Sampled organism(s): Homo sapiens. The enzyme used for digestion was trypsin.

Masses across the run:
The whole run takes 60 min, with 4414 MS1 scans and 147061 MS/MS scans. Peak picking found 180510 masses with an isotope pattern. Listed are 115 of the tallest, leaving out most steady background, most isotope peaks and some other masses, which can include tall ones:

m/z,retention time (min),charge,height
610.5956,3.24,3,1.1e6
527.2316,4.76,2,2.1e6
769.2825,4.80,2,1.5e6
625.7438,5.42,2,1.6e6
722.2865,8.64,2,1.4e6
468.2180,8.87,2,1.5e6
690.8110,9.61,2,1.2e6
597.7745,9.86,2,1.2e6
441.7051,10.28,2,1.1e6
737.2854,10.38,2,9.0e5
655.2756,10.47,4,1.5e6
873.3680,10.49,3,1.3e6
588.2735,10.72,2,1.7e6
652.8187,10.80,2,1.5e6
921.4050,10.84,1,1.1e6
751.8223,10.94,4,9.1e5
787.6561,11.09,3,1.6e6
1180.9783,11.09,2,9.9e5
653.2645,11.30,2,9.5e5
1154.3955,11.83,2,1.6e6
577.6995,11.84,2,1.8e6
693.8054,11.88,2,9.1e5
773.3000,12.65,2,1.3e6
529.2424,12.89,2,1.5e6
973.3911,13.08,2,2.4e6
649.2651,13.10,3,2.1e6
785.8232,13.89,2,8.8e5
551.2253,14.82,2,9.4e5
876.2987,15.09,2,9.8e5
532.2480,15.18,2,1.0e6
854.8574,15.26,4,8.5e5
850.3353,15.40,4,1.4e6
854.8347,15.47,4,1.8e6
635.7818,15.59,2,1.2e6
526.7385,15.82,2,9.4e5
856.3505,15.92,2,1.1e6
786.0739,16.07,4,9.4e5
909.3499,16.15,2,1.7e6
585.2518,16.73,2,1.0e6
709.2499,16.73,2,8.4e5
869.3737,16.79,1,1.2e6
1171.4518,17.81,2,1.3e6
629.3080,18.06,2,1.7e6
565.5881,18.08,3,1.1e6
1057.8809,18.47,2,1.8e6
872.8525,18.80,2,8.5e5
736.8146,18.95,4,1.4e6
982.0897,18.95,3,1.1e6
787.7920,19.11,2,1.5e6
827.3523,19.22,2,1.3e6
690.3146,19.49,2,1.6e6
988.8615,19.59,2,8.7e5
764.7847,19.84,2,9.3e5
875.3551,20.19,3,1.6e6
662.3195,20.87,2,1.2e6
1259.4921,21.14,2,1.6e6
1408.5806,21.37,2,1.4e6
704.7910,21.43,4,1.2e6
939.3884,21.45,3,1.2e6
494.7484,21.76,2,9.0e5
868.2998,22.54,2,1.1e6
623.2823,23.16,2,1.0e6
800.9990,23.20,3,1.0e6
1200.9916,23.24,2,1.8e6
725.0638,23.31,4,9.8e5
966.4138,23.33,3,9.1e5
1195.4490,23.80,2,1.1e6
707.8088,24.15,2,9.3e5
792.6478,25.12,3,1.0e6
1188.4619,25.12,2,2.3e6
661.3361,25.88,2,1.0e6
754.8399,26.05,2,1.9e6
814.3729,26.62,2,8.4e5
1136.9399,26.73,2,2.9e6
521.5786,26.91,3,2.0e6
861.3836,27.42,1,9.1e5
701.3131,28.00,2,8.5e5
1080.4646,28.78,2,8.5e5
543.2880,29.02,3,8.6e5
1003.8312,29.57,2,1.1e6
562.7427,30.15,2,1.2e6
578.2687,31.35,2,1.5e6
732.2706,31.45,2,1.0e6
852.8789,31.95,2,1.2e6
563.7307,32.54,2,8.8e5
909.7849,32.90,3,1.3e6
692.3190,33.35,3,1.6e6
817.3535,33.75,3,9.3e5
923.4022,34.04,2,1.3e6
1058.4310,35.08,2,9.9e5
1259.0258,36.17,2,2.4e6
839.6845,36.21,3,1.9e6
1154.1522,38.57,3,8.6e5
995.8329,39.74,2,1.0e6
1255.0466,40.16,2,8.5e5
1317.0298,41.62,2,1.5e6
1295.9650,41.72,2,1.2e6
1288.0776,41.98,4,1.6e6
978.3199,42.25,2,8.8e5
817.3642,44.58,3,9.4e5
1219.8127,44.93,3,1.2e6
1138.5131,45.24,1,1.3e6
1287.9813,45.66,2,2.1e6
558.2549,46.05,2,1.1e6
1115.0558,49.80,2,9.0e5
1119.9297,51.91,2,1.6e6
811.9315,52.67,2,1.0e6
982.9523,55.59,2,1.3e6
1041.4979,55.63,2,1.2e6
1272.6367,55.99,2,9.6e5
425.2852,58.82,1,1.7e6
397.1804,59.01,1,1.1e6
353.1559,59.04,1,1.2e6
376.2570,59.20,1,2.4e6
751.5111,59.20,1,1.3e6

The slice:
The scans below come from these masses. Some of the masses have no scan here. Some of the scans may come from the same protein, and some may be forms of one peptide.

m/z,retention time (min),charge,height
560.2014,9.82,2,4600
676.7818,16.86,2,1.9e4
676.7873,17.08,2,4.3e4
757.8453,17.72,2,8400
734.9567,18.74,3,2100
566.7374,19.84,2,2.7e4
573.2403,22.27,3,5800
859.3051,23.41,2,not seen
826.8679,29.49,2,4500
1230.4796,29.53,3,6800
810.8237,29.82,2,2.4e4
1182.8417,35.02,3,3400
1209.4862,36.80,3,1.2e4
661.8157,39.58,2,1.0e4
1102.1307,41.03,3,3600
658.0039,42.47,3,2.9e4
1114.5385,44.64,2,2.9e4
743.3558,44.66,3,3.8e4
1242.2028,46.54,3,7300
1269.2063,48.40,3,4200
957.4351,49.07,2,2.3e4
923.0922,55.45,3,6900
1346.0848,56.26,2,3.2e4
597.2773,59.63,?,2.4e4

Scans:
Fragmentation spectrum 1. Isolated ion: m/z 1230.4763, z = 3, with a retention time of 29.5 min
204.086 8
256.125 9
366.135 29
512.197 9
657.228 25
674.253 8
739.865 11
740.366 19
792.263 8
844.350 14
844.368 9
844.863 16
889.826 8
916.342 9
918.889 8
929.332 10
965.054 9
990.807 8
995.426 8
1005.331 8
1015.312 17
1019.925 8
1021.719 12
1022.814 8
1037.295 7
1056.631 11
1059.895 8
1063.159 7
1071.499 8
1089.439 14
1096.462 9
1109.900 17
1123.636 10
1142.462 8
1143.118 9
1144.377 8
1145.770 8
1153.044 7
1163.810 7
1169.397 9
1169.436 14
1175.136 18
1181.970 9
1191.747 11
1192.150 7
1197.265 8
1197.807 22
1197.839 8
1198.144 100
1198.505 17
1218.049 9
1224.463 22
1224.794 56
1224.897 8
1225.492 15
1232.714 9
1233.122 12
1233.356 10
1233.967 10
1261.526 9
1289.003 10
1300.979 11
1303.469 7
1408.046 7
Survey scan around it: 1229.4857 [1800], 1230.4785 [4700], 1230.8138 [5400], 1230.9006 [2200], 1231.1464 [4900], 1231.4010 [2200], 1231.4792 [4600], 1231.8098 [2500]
Annotated peaks: none
Candidate peptides: unassigned

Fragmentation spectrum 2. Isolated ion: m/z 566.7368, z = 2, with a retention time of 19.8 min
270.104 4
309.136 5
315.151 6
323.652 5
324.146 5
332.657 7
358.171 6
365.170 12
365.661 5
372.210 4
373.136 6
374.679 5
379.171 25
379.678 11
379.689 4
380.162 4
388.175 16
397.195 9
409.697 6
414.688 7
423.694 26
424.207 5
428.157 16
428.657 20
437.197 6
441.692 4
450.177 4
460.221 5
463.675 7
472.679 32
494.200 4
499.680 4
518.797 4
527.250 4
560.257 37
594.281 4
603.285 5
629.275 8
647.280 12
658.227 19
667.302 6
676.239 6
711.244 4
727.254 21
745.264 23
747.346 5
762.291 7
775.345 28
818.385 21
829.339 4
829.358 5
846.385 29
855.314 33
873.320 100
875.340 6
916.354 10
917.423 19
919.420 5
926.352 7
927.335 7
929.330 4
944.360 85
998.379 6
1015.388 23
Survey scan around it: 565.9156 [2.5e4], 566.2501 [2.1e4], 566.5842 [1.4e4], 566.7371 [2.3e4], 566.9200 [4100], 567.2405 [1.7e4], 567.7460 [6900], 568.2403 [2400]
Annotated peaks:
658.227	b5
745.264	b6 +S
373.136	b6²⁺
873.320	b7 +Q
944.360	b8 +A
472.679	b8²⁺
1015.388	b9 +A
397.195	b4-H3PO4
560.257	b5-H3PO4
647.280	b6-H3PO4
727.254	b6-H2O
324.146	b6-H3PO4²⁺
775.345	b7-H3PO4
855.314	b7-H2O
388.175	b7-H3PO4²⁺
428.157	b7-H2O²⁺
428.657	b7-NH3²⁺
846.385	b8-H3PO4
926.352	b8-H2O
927.335	b8-NH3
423.694	b8-H3PO4²⁺
463.675	b8-H2O²⁺
917.423	b9-H3PO4
998.379	b9-NH3
499.680	b9-NH3²⁺
358.171	internal SQAA
Candidate peptides:
#1 NRGS[+79.9663]YSQAAV 99%

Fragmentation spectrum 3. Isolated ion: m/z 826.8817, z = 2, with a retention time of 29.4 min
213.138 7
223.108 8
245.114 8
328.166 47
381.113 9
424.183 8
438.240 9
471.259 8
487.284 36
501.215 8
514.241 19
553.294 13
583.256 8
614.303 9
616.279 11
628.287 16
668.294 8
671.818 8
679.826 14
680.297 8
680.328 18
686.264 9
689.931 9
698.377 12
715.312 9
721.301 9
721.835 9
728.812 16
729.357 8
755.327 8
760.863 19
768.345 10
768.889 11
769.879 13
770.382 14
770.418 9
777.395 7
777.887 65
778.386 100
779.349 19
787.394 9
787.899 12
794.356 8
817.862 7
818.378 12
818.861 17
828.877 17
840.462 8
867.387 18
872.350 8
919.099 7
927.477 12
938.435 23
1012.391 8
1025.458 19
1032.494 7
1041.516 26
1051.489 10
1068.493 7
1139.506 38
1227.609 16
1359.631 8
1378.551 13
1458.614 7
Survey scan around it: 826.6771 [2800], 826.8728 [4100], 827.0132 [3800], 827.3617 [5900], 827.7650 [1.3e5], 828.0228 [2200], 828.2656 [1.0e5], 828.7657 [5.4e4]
Annotated peaks:
487.284	y4
668.294	y5 +T[+79.9663]
867.387	y7 +AQ
938.435	y8 +A
1025.458	y9 +S
1139.506	y10 +N
728.812	y12²⁺ +MW
328.166	b3 +PVM
514.241	b4 +W
628.287	b5 +N
715.312	b6 +S
1378.551	b12
698.377	y6-H3PO4
840.462	y8-H3PO4
927.477	y9-H3PO4
1041.516	y10-H3PO4
1227.609	y11-H3PO4
614.303	y11-H3PO4²⁺
679.826	y12-H3PO4²⁺
729.357	y13-H3PO4²⁺
768.345	b7-H2O
1068.493	b10-H3PO4
777.887	p-H3PO4²⁺
817.862	p-H2O²⁺
381.113	internal AQT[+79.9663]
680.328	y12-H3PO4²⁺ iso1
778.386	p-H3PO4²⁺ iso1
Candidate peptides:
#1 PVMWNSAAQT[+79.9663]PDKK 99%

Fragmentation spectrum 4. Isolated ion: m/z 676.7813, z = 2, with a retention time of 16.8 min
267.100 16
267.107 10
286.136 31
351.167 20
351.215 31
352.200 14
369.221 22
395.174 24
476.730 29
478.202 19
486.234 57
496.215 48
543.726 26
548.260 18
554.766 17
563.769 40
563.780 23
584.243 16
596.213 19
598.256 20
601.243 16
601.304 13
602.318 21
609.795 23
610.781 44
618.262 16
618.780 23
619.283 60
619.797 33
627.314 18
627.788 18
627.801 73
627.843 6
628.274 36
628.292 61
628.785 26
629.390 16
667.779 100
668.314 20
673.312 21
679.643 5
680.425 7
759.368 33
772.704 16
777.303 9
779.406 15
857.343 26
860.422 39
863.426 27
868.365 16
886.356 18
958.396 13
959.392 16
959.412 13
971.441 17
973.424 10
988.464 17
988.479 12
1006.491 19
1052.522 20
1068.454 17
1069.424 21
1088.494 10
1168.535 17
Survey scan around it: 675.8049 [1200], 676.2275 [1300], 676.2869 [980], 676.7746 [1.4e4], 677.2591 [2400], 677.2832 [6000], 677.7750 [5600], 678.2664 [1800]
Annotated peaks:
369.221	y3 +PPR
857.343	y7
958.396	y8 +T
543.726	y9²⁺ +Q
267.107	b2 +EH
395.174	b3 +Q
496.215	b4 +T
352.200	y3-NH3
601.304	y5-H3PO4
759.368	y7-H3PO4
860.422	y8-H3PO4
988.479	y9-H3PO4
1068.454	y9-H2O
1069.424	y9-NH3
478.202	b4-H2O
886.356	b8-H3PO4
627.801	p-H3PO4²⁺
667.779	p-H2O²⁺
Candidate peptides:
#1 EHQTSAYS[+79.9663]PPR 95%
#2 EHQTS[+79.9663]AYSPPR 5%
Too few site-determining ions to place the modification firmly.

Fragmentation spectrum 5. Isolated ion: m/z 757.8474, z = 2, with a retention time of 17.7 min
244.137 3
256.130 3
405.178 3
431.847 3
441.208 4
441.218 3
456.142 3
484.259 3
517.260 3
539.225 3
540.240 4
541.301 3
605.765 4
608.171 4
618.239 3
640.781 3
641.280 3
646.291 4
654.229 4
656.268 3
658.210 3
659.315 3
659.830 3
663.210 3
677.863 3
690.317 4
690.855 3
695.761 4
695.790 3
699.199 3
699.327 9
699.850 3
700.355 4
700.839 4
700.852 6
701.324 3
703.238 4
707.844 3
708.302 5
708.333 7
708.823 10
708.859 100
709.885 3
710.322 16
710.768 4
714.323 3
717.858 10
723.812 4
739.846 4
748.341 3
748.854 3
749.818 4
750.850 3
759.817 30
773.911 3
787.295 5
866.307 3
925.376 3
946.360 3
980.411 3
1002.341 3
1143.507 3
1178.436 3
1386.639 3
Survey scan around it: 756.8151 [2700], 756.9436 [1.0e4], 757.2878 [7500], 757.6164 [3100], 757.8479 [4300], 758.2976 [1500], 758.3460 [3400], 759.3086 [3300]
Annotated peaks:
1143.507	y10
244.137	b2 +RS
654.229	b5 +QS[+79.9663]D
925.376	b8 +TAV
441.218	b4-H3PO4
708.859	p-H3PO4²⁺
748.854	p-H2O²⁺
Candidate peptides:
#1 RSQS[+79.9663]DTAVNVTTR 80%
#2 something else 20%

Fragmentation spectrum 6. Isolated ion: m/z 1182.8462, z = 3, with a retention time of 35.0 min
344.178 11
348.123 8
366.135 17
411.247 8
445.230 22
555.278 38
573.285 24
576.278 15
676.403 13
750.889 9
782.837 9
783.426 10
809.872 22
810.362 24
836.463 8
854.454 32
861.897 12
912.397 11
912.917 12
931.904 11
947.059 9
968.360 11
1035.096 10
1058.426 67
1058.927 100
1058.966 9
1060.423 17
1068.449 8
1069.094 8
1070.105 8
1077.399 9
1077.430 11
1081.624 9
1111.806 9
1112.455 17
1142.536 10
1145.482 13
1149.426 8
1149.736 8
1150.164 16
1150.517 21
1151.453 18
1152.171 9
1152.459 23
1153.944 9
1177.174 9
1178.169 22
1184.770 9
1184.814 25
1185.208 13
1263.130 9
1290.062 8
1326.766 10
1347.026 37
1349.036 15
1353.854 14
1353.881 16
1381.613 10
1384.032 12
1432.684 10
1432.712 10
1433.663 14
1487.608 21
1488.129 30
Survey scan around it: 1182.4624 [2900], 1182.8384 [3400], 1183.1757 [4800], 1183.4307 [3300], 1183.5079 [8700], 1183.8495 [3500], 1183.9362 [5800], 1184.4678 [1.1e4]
Annotated peaks:
576.278	y5
1145.482	y10
809.872	y15²⁺
1347.026	y24²⁺
1487.608	y27²⁺ +PLA
1068.449	y29³⁺ +TQ
344.178	b3 +TLE
445.230	b4 +T
573.285	b5 +Q
783.426	b7 +PL
854.454	b8 +A
1152.459	y21-NH3²⁺
555.278	b5-H2O
836.463	b8-H2O
1150.164	p-H3PO4³⁺
1177.174	p-NH3³⁺
Candidate peptides:
#1 TLETQPLAPDC[+57.0215]C[+57.0215]PSDQDPAPAHPS[+79.9663]PHASPMNK 80%
#2 TLETQPLAPDC[+57.0215]C[+57.0215]PSDQDPAPAHPSPHAS[+79.9663]PMNK 10%
Too few site-determining ions to place the modification firmly.

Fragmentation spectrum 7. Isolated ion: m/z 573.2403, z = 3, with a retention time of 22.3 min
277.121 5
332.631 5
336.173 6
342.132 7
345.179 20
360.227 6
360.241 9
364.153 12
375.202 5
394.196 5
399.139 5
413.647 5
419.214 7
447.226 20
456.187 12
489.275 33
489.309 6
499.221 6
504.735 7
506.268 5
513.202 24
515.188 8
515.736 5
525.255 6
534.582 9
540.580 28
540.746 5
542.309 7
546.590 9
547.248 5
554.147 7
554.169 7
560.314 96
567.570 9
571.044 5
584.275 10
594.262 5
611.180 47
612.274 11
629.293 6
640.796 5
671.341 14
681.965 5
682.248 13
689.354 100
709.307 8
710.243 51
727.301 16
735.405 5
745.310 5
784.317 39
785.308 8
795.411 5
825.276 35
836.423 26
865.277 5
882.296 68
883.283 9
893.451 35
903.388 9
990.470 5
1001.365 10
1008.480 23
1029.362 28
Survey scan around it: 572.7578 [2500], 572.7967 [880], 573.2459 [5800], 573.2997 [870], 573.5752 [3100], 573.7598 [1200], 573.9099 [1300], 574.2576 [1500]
Annotated peaks: none
Candidate peptides: no reliable match

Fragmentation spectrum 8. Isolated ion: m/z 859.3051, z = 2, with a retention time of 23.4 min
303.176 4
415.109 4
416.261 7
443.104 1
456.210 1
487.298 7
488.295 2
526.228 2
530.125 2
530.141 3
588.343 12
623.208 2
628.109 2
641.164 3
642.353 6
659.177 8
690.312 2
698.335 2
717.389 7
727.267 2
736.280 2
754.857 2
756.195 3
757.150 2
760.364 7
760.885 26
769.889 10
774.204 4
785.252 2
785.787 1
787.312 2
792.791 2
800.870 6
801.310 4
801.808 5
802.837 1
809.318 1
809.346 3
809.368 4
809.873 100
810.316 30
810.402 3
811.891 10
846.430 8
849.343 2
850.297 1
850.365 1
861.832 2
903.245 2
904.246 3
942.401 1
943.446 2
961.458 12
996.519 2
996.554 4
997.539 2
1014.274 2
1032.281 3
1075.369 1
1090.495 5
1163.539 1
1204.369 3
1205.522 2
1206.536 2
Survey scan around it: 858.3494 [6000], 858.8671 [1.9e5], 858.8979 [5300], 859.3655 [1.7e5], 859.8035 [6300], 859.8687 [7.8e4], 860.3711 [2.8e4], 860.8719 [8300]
Annotated peaks:
303.176	y2 +QR
416.261	y3 +I
487.298	y4 +A
588.343	y5 +T
717.389	y6 +E
846.430	y7 +E
961.458	y8 +D
1090.495	y9 +E
1205.522	y10 +D
628.109	b5
757.150	b6 +E
943.446	y8-H2O
792.791	y13-H2O²⁺
415.109	b4-H3PO4
530.141	b5-H3PO4
659.177	b6-H3PO4
774.204	b7-H3PO4
903.245	b8-H3PO4
1032.281	b9-H3PO4
1204.369	b11-H3PO4
810.316	p-H3PO4²⁺
850.297	p-H2O²⁺
1206.536	y10 iso1
Candidate peptides:
#1 DS[+79.9663]DDDEDEETAIQR 99%

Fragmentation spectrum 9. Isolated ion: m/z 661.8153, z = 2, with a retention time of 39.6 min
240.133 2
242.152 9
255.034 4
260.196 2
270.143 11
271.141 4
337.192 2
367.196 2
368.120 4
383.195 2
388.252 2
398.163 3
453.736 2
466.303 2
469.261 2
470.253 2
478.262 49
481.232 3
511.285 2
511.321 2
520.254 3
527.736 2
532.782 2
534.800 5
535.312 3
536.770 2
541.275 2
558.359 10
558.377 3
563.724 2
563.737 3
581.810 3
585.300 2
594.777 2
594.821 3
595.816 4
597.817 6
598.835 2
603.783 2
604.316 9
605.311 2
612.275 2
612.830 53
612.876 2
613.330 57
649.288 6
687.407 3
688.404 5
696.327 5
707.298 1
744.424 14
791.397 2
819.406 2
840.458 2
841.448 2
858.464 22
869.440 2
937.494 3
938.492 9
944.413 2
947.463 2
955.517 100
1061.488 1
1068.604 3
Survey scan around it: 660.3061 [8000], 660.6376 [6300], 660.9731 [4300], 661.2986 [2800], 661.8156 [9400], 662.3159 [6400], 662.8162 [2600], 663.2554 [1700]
Annotated peaks:
260.196	y2 +LK
388.252	y3 +Q
558.359	y5 +GL
687.407	y6 +E
744.424	y7 +G
858.464	y8 +N
955.517	y9 +P
478.262	y9²⁺
1068.604	y10 +L
534.800	y10²⁺
255.034	b2 +S[+79.9663]S
368.120	b3 +L
840.458	y8-H2O
841.448	y8-NH3
937.494	y9-H2O
938.492	y9-NH3
469.261	y9-H2O²⁺
270.143	b3-H3PO4
367.196	b4-H3PO4
481.232	b5-H3PO4
612.830	p-H3PO4²⁺
398.163	internal PNGE
613.330	p-H3PO4²⁺ iso1
Candidate peptides:
#1 S[+79.9663]SLPNGEGLQLK 70%
#2 SS[+79.9663]LPNGEGLQLK 25%
Too few site-determining ions to place the modification firmly.

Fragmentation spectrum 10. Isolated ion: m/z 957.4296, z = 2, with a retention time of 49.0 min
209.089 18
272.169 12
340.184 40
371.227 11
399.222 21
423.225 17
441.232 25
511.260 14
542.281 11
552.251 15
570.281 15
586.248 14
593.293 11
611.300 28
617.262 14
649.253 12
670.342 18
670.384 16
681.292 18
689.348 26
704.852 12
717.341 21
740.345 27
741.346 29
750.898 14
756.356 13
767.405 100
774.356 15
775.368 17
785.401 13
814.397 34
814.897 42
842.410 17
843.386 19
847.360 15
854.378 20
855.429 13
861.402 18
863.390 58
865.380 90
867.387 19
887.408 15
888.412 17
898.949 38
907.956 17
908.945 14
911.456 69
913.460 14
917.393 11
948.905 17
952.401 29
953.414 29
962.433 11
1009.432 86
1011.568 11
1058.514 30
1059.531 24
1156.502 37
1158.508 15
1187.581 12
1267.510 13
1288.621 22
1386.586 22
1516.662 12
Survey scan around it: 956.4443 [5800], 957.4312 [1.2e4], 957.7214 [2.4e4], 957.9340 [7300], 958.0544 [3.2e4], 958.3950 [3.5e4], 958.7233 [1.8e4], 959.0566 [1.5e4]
Annotated peaks:
272.169	y2 +PR
552.251	y4 +LS[+79.9663]
681.292	y5 +E
865.380	y7 +PS
952.401	y8 +S
1009.432	y9 +G
1156.502	y10 +F
1386.586	y12 +TE
863.390	y15²⁺ +PLE
399.222	b4
962.433	b9
670.342	y6-H3PO4
767.405	y7-H3PO4
847.360	y7-H2O
911.456	y9-H3PO4
1058.514	y10-H3PO4
1187.581	y11-H3PO4
1267.510	y11-H2O
1288.621	y12-H3PO4
814.397	y15-H3PO4²⁺
854.378	y15-H2O²⁺
611.300	b6-H2O
740.345	b7-H2O
887.408	b8-H2O
371.227	a4
948.905	p-NH3²⁺
340.184	internal PLE
441.232	internal TPLE
717.341	internal PLETEF
814.897	y15-H3PO4²⁺ iso1
888.412	b8-H2O iso1
Candidate peptides:
#1 STPLETEFGSPSELS[+79.9663]PR 99%

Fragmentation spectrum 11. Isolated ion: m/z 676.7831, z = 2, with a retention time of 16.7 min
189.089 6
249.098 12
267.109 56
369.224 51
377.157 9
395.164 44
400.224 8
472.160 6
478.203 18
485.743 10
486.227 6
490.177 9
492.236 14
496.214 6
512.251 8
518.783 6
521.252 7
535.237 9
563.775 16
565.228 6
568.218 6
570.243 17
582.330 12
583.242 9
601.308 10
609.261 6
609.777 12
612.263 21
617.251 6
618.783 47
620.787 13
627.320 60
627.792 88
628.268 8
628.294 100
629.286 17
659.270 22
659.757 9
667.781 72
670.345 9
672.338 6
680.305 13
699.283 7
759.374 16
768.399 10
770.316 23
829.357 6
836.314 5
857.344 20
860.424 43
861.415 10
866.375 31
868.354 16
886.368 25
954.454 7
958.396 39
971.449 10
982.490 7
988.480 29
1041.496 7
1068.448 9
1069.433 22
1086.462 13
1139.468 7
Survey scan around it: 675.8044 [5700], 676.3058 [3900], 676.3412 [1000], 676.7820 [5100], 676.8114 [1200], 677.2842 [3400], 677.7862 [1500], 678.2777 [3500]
Same precursor as scan 4 and at about the same time. The peaks in common include scan 4's b2, b3, b4, y3, y7 and y8.
Annotated peaks:
369.224	y3 +PPR
699.283	y5 +YS[+79.9663]
770.316	y6 +A
857.344	y7 +S
958.396	y8 +T
1086.462	y9 +Q
612.263	y10²⁺ +H
267.109	b2 +EH
395.164	b3 +Q
496.214	b4 +T
583.242	b5 +S
601.308	y5-H3PO4
672.338	y6-H3PO4
759.374	y7-H3PO4
860.424	y8-H3PO4
988.480	y9-H3PO4
1068.448	y9-H2O
1069.433	y9-NH3
249.098	b2-H2O
377.157	b3-H2O
478.203	b4-H2O
565.228	b5-H2O
886.368	b8-H3PO4
627.792	p-H3PO4²⁺
667.781	p-H2O²⁺
628.294	p-H3PO4²⁺ iso1
Candidate peptides:
#1 EHQTSAYS[+79.9663]PPR 99%

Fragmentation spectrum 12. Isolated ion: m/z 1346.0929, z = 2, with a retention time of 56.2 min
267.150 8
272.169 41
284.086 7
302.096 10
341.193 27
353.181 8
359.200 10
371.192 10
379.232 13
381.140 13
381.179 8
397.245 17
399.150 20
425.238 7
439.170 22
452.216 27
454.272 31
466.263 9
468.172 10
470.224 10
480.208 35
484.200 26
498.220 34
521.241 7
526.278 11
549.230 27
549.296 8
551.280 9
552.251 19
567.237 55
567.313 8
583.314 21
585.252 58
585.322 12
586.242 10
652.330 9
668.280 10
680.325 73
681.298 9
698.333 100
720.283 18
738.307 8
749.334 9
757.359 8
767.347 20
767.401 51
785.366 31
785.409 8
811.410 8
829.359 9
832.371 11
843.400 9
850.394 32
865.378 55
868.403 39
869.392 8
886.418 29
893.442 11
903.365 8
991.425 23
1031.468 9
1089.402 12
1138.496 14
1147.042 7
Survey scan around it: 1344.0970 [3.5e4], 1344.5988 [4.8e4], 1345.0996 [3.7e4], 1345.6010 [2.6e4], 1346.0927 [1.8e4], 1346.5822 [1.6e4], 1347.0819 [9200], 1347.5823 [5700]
Relative to scan 10, this peptide measures about 777.33 Da heavier. The peaks in common include scan 10's y2, y4, y5 and y7.
Annotated peaks:
272.169	y2 +PR
439.170	y3 +S[+79.9663]
552.251	y4 +L
681.298	y5 +E
865.378	y7 +PS
1089.402	y9 +GS[+79.9663]
903.365	y15²⁺
302.096	b3 +EGD
399.150	b4 +P
498.220	b5 +V
585.252	b6 +S
698.333	b7 +L
785.366	b8 +S
886.418	b9 +T
341.193	y3-H3PO4
454.272	y4-H3PO4
583.314	y5-H3PO4
767.401	y7-H3PO4
991.425	y9-H3PO4
1138.496	y10-H3PO4
284.086	b3-H2O
381.140	b4-H2O
480.208	b5-H2O
567.237	b6-H2O
680.325	b7-H2O
767.347	b8-H2O
868.403	b9-H2O
470.224	a5
397.245	internal PVSL
585.322	internal PVSLST
Candidate peptides:
#1 EGDPVSLSTPLETEFGS[+79.9663]PSELS[+79.9663]PR 90%

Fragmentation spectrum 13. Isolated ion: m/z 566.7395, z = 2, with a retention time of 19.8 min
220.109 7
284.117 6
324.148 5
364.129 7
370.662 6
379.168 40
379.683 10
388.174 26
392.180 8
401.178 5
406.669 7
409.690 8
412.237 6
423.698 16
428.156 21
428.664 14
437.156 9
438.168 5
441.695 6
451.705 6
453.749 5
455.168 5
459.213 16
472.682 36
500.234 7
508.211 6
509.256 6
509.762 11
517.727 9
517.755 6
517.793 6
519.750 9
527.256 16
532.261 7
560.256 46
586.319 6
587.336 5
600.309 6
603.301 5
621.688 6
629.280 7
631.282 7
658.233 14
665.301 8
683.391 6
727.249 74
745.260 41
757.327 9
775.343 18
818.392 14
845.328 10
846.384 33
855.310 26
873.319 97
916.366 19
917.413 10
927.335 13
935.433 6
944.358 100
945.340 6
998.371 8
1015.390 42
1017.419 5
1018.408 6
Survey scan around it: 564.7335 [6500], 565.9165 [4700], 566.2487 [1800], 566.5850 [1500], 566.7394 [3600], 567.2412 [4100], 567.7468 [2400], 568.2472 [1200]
The same precursor as scan 2 and at about the same time. Recurring here: that scan's b5, b6, b7, b8, b8²⁺ and b9.
Annotated peaks:
658.233	b5
745.260	b6 +S
873.319	b7 +Q
944.358	b8 +A
472.682	b8²⁺
1015.390	b9 +A
560.256	b5-H3PO4
727.249	b6-H2O
324.148	b6-H3PO4²⁺
364.129	b6-H2O²⁺
775.343	b7-H3PO4
855.310	b7-H2O
388.174	b7-H3PO4²⁺
428.156	b7-H2O²⁺
846.384	b8-H3PO4
927.335	b8-NH3
423.698	b8-H3PO4²⁺
917.413	b9-H3PO4
998.371	b9-NH3
459.213	b9-H3PO4²⁺
845.328	a7
916.366	a8
517.755	p-H3PO4²⁺
Candidate peptides:
#1 NRGS[+79.9663]YSQAAV 99%

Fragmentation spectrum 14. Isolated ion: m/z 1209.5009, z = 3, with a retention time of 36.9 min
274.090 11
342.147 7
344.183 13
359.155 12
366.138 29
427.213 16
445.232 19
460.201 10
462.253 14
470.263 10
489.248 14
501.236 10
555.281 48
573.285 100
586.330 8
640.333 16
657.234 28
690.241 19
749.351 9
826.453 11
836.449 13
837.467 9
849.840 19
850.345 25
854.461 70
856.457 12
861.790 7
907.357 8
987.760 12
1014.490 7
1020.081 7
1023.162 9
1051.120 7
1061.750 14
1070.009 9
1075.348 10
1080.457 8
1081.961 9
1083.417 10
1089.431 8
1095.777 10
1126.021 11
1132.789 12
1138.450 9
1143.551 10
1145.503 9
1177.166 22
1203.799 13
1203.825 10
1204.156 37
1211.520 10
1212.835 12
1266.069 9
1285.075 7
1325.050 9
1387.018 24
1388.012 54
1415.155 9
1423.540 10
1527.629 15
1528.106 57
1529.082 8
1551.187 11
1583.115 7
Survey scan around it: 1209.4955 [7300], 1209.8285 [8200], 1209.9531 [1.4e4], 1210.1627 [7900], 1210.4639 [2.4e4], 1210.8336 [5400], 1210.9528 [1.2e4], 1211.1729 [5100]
Annotated peaks:
489.248	y4
849.840	y15²⁺
907.357	y16²⁺ +D
1387.018	y24²⁺
1527.629	y27²⁺ +PLA
344.183	b3 +TLE
445.232	b4 +T
573.285	b5 +Q
854.461	b8 +PLA
1583.115	y28-NH3²⁺
427.213	b4-H2O
555.281	b5-H2O
836.449	b8-H2O
1325.050	b24-NH3²⁺
1203.825	p-NH3³⁺
359.155	internal ETQ
850.345	y15²⁺ iso1
1204.156	p-NH3³⁺ iso1
Candidate peptides:
#1 TLETQPLAPDC[+57.0215]C[+57.0215]PSDQDPAPAHPS[+79.9663]PHAS[+79.9663]PMNK 60%
#2 something else 40%

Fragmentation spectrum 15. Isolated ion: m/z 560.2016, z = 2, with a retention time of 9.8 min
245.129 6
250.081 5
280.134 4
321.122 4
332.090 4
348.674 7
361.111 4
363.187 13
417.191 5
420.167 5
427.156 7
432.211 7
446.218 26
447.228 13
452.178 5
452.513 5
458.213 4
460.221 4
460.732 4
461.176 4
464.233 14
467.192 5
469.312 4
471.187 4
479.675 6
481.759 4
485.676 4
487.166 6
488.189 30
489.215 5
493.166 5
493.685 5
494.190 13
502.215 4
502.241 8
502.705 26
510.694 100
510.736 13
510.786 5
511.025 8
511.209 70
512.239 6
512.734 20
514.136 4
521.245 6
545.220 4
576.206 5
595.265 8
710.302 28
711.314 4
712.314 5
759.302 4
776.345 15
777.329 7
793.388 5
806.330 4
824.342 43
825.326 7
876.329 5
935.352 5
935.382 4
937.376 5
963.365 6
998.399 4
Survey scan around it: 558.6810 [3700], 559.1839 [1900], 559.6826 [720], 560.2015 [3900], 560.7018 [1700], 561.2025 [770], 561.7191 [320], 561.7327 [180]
Annotated peaks:
363.187	y3 +SEK
464.233	y4 +T
595.265	y5 +M
710.302	y6 +D
824.342	y7 +N
446.218	y4-H2O
806.330	y7-H2O
935.382	y8-NH3
427.156	b4-H3PO4
511.209	p-H3PO4²⁺
Candidate peptides:
#1 S[+79.9663]QNDMTSEK 99%

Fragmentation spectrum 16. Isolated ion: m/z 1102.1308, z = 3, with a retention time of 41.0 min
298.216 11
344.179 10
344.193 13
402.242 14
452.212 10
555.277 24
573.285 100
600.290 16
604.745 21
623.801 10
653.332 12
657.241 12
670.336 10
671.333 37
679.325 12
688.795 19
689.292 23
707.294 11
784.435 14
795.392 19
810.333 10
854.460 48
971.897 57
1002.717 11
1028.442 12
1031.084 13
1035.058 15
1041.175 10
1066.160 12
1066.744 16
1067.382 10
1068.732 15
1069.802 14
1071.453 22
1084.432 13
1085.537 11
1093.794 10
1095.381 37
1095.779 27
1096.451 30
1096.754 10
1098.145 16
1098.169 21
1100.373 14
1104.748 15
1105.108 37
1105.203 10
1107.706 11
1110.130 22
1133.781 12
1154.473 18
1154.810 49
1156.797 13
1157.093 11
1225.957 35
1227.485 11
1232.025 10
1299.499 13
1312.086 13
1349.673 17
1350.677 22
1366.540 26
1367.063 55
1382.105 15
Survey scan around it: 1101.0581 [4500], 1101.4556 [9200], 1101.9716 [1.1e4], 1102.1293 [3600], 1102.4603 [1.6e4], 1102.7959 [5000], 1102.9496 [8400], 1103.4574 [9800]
Annotated peaks:
604.745	y11²⁺
688.795	y13²⁺ +PA
810.333	y15²⁺ +QD
1225.957	y22²⁺
1366.540	y25²⁺ +PLA
344.179	b3 +TLE
573.285	b5 +TQ
670.336	b6 +P
854.460	b8 +LA
555.277	b5-H2O
1096.451	p-NH3³⁺
689.292	y13²⁺ iso1
Candidate peptides:
#1 TLETQPLAPDC[+57.0215]C[+57.0215]PSDQDPAPAHPS[+79.9663]PHASPM 50%
#2 TLETQPLAPDC[+57.0215]C[+57.0215]PSDQDPAPAHPSPHAS[+79.9663]PM 10%
#3 something else 40%
Too few site-determining ions to place the modification firmly.

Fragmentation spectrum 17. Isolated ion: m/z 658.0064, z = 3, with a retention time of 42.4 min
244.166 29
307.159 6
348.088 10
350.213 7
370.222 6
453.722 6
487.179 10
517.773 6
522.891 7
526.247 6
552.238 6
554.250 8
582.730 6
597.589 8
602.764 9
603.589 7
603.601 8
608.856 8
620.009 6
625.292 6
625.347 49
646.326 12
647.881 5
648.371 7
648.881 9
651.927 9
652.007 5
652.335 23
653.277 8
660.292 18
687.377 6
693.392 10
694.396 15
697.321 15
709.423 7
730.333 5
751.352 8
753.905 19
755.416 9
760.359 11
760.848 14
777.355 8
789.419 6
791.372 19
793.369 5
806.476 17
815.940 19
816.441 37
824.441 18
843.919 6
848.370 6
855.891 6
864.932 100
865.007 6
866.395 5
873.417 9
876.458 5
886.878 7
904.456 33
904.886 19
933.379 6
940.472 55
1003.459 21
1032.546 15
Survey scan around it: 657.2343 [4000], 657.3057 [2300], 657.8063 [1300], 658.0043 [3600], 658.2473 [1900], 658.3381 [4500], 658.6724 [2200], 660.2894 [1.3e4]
Annotated peaks:
244.166	y2 +PK
730.333	y6
940.472	y8 +PL
647.881	y11²⁺ +ILK
753.905	y13²⁺ +PD
789.419	y14²⁺ +A
791.372	b7
904.456	b8 +L
1032.546	b9 +K
864.932	b15²⁺
693.392	b7-H3PO4
806.476	b8-H3PO4
815.940	b15-H3PO4²⁺
876.458	a8
625.347	p-H3PO4³⁺
652.007	p-H2O³⁺
652.335	p-NH3³⁺
487.179	internal NQED
816.441	b15-H3PO4²⁺ iso1
Candidate peptides:
#1 KVS[+79.9663]APDILKPLNQEDPK 99%

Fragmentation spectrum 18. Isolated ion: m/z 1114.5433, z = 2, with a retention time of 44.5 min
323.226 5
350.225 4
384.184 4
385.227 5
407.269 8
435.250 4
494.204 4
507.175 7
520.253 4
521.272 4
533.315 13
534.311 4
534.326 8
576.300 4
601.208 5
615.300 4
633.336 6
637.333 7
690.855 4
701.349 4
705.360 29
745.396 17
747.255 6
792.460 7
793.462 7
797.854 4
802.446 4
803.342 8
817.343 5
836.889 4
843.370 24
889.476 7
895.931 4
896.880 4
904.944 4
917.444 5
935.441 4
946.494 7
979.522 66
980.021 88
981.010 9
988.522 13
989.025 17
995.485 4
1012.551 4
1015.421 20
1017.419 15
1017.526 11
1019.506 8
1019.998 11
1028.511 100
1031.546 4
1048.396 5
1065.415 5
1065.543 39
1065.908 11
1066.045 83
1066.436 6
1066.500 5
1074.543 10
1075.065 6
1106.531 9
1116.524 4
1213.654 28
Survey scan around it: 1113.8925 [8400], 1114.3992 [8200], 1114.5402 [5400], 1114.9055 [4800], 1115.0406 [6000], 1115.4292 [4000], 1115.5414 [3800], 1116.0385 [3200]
Annotated peaks:
802.446	y7
889.476	y8 +S
946.494	y9 +G
1017.526	y10 +A
1213.654	y12 +PV
1028.511	y19²⁺
803.342	b7
1015.421	b9 +PD
615.300	y5-NH3
979.522	y19-H3PO4²⁺
1019.506	y19-H2O²⁺
1019.998	y19-NH3²⁺
705.360	b7-H3PO4
917.444	b9-H3PO4
1065.543	p-H3PO4²⁺
980.021	y19-H3PO4²⁺ iso1
1066.045	p-H3PO4²⁺ iso1
Candidate peptides:
#1 GDPPRLS[+79.9663]PDPVAGSAVSQELR 90%

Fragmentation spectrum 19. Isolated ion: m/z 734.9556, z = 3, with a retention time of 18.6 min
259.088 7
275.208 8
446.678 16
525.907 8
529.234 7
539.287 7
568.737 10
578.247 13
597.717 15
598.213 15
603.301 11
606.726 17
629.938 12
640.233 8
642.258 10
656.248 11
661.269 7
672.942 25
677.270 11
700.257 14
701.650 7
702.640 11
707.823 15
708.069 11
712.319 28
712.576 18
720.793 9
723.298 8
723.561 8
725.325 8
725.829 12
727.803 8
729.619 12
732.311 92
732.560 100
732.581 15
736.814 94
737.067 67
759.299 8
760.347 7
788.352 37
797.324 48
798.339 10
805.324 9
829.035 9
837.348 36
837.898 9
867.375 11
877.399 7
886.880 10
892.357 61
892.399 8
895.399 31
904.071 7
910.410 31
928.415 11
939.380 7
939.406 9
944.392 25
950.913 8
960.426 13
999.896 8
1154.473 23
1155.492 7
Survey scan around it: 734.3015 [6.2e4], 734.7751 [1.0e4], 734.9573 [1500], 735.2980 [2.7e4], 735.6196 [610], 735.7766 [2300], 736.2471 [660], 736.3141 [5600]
Annotated peaks:
805.324	b7
837.348	y7-NH3
Candidate peptides:
#1 ELDDGQFDQEDGVTQVTC[+57.0215]M[+15.9949] 50%
#2 something else 50%

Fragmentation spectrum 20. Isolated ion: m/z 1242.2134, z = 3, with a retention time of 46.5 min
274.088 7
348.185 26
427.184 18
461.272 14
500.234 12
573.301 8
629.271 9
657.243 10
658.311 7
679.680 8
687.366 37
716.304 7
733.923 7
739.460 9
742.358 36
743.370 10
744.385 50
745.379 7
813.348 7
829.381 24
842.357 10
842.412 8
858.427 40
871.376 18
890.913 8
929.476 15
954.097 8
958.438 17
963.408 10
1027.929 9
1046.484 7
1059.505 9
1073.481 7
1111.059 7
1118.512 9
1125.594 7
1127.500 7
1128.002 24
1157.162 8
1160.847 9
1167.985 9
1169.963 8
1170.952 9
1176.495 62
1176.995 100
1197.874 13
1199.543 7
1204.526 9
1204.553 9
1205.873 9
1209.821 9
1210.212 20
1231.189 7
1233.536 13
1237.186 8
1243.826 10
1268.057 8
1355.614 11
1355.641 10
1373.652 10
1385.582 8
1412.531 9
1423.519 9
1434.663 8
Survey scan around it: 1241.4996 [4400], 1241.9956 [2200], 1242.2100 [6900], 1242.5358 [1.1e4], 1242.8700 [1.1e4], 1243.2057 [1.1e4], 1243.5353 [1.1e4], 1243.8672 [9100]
Annotated peaks:
348.185	y4
461.272	y5 +L
687.366	y7 +PE
744.385	y8 +G
858.427	y9 +N
929.476	y10 +A
842.357	y16²⁺
963.408	y19²⁺ +ANG
1027.929	y20²⁺ +E
1176.495	y23²⁺ +PAE
500.234	b4
629.271	b5 +E
742.358	b6 +L
829.381	b7 +S
958.438	b8 +E
1373.652	b12
1127.500	y23-H3PO4²⁺
1167.985	y23-NH3²⁺
1268.057	y25-NH3²⁺
1355.641	b12-H2O
427.184	internal PAEE
1176.995	y23²⁺ iso1
Candidate peptides:
#1 IEEQELSENTSLPAEEANGSLS[+79.9663]EEEANGPELGSGK 60%
#2 IEEQELSENTSLPAEEANGS[+79.9663]LSEEEANGPELGSGK 30%
Too few site-determining ions to place the modification firmly.

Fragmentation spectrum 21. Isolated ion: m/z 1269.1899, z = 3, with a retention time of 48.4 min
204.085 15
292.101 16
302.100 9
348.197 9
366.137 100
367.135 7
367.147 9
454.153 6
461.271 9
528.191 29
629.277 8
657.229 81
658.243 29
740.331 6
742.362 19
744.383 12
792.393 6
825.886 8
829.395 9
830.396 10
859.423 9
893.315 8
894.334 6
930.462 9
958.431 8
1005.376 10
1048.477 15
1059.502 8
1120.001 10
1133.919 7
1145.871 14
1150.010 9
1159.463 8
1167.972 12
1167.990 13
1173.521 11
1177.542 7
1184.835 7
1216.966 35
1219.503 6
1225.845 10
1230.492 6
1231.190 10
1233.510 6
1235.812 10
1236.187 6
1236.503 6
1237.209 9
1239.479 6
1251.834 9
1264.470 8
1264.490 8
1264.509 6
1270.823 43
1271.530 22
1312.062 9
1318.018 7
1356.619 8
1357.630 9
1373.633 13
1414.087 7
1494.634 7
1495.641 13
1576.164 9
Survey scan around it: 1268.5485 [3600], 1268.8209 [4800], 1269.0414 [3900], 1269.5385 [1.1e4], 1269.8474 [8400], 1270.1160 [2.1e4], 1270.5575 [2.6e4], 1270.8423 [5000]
Annotated peaks:
461.271	y5
744.383	y8 +GPE
859.423	y9 +N[+0.9840]
930.462	y10 +A
1059.502	y11 +E
1216.966	y23²⁺
629.277	b5
742.362	b6 +L
829.395	b7 +S
958.431	b8 +E
1173.521	b10 +NT
1373.633	b12 +SL
1159.463	y22-H2O²⁺
1167.990	y23-H3PO4²⁺
1264.509	y24-H2O²⁺
1356.619	b12-NH3
1357.630	b12-NH3 iso1
Candidate peptides:
#1 IEEQELSENTSLPAEEANGS[+79.9663]LS[+79.9663]EEEAN[+0.9840]GPELGSGK 80%
#2 something else 20%

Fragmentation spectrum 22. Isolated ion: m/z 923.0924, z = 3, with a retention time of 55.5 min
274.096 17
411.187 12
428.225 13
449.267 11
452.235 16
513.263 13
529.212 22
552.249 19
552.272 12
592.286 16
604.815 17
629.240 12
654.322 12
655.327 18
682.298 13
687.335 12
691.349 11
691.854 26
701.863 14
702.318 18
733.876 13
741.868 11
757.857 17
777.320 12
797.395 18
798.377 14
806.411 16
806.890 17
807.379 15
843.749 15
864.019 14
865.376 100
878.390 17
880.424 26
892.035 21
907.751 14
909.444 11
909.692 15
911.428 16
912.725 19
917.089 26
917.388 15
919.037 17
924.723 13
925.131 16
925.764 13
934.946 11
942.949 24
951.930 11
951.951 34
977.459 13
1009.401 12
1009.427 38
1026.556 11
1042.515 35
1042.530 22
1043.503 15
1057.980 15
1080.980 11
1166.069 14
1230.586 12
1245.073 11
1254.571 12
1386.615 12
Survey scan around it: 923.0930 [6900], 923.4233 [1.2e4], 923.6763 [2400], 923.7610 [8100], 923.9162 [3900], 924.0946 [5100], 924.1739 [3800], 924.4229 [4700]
Against scan 10, this peptide measures about 853.41 Da heavier. The peaks in common include scan 10's y4, y7, y9 and y12.
Annotated peaks:
552.249	y4
865.376	y7 +PSE
1009.427	y9 +GS
1386.615	y12 +TEF
654.322	b6
1042.515	b10
691.349	b13²⁺ +PLE
741.868	b14²⁺ +T
951.951	b18²⁺
797.395	b15-H2O²⁺
942.949	b18-H2O²⁺
917.089	p-H2O³⁺
Candidate peptides:
#1 REGDPVSLSTPLETEFGSPSELS[+79.9663]PR 80%
#2 something else 20%

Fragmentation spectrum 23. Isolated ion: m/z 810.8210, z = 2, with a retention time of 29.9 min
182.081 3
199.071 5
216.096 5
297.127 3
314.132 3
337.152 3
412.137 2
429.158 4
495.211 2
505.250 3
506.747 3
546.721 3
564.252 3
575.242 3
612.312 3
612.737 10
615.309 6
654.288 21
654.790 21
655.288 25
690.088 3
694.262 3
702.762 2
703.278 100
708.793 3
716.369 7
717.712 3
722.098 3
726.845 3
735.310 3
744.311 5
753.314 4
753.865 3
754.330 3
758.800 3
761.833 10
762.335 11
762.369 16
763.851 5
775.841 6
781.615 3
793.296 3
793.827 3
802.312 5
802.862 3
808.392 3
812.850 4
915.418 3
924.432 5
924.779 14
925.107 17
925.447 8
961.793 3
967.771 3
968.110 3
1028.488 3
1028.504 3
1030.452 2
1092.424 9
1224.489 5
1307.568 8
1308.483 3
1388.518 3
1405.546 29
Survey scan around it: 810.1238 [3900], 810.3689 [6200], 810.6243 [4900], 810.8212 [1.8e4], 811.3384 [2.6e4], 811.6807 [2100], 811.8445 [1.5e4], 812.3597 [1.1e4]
Annotated peaks:
182.081	y1 +Y
412.137	y3 +DD
1092.424	y8
546.721	y8²⁺
1308.483	y10 +SE
1405.546	y11 +P
703.278	y11²⁺
216.096	b2 +SQ
915.418	b8
1028.504	b9 +L
1307.568	y11-H3PO4
1388.518	y11-NH3
654.288	y11-H3PO4²⁺
694.262	y11-H2O²⁺
758.800	y12-NH3²⁺
199.071	b2-NH3
761.833	p-H3PO4²⁺
802.312	p-NH3²⁺
314.132	internal PSE
654.790	y11-H3PO4²⁺ iso1
655.288	y11-H3PO4²⁺ iso2
762.335	p-H3PO4²⁺ iso1
Candidate peptides:
#1 SQPSETERLT[+79.9663]DDY 98%

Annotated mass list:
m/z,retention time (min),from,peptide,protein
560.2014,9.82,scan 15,S[+79.9663]QNDMTSEK,SYTL3
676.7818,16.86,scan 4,EHQTSAYS[+79.9663]PPR (site uncertain),ZFYVE19
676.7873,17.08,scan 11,EHQTSAYS[+79.9663]PPR,ZFYVE19
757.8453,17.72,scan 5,RSQS[+79.9663]DTAVNVTTR (uncertain),"SYTL3, if the peptide is right"
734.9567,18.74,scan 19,ELDDGQFDQEDGVTQVTC[+57.0215]M[+15.9949] (uncertain),"RFTN2, if the peptide is right"
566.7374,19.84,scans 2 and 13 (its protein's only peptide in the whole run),NRGS[+79.9663]YSQAAV,HLA-F (rests on one peptide)
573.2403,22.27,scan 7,unknown,-
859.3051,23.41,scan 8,DS[+79.9663]DDDEDEETAIQR,ZFYVE19
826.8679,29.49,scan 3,PVMWNSAAQT[+79.9663]PDKK,RFTN2
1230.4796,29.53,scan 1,unknown,-
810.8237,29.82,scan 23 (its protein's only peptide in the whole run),SQPSETERLT[+79.9663]DDY,ITGA3 (rests on one peptide)
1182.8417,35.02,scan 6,TLETQPLAPDC[+57.0215]C[+57.0215]PSDQDPAPAHPS[+79.9663]PHASPMNK (site uncertain),WRAP53
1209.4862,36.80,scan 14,TLETQPLAPDC[+57.0215]C[+57.0215]PSDQDPAPAHPS[+79.9663]PHAS[+79.9663]PMNK (uncertain),"WRAP53, if the peptide is right"
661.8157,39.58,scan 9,S[+79.9663]SLPNGEGLQLK (site uncertain),PPM1H
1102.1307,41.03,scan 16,TLETQPLAPDC[+57.0215]C[+57.0215]PSDQDPAPAHPS[+79.9663]PHASPM (uncertain),"WRAP53, if the peptide is right"
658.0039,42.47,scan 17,KVS[+79.9663]APDILKPLNQEDPK,SYTL3
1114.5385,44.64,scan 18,GDPPRLS[+79.9663]PDPVAGSAVSQELR,WRAP53
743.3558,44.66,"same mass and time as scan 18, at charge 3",GDPPRLS[+79.9663]PDPVAGSAVSQELR,WRAP53
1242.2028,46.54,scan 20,IEEQELSENTSLPAEEANGSLS[+79.9663]EEEANGPELGSGK (site uncertain),WRAP53
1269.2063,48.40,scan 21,IEEQELSENTSLPAEEANGS[+79.9663]LS[+79.9663]EEEAN[+0.9840]GPELGSGK (uncertain),"WRAP53, if the peptide is right"
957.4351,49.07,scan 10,STPLETEFGSPSELS[+79.9663]PR,WRAP53
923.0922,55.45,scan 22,REGDPVSLSTPLETEFGSPSELS[+79.9663]PR (uncertain),"WRAP53, if the peptide is right"
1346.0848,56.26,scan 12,EGDPVSLSTPLETEFGS[+79.9663]PSELS[+79.9663]PR,WRAP53
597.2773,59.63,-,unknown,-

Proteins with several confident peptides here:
- Scans 4, 8 and 11: 2 peptides of Abscission/NoCut checkpoint regulator (ZFYVE19, Q96K21). These scans cover residues 353-366 and 456-466 of its 471 residues.
- Scans 6, 10, 12, 18 and 20: 5 peptides of Telomerase Cajal body protein 1 (WRAP53, Q9BUR4). These scans cover residues 3-34 and 48-127 of its 548 residues. Scans 14, 16, 21 and 22 may belong here too.
- Scans 15 and 17: 2 peptides of Synaptotagmin-like protein 3 (SYTL3, Q4VX76). These scans cover residues 203-211 and 241-257 of its 610 residues. Scan 5 may belong here too.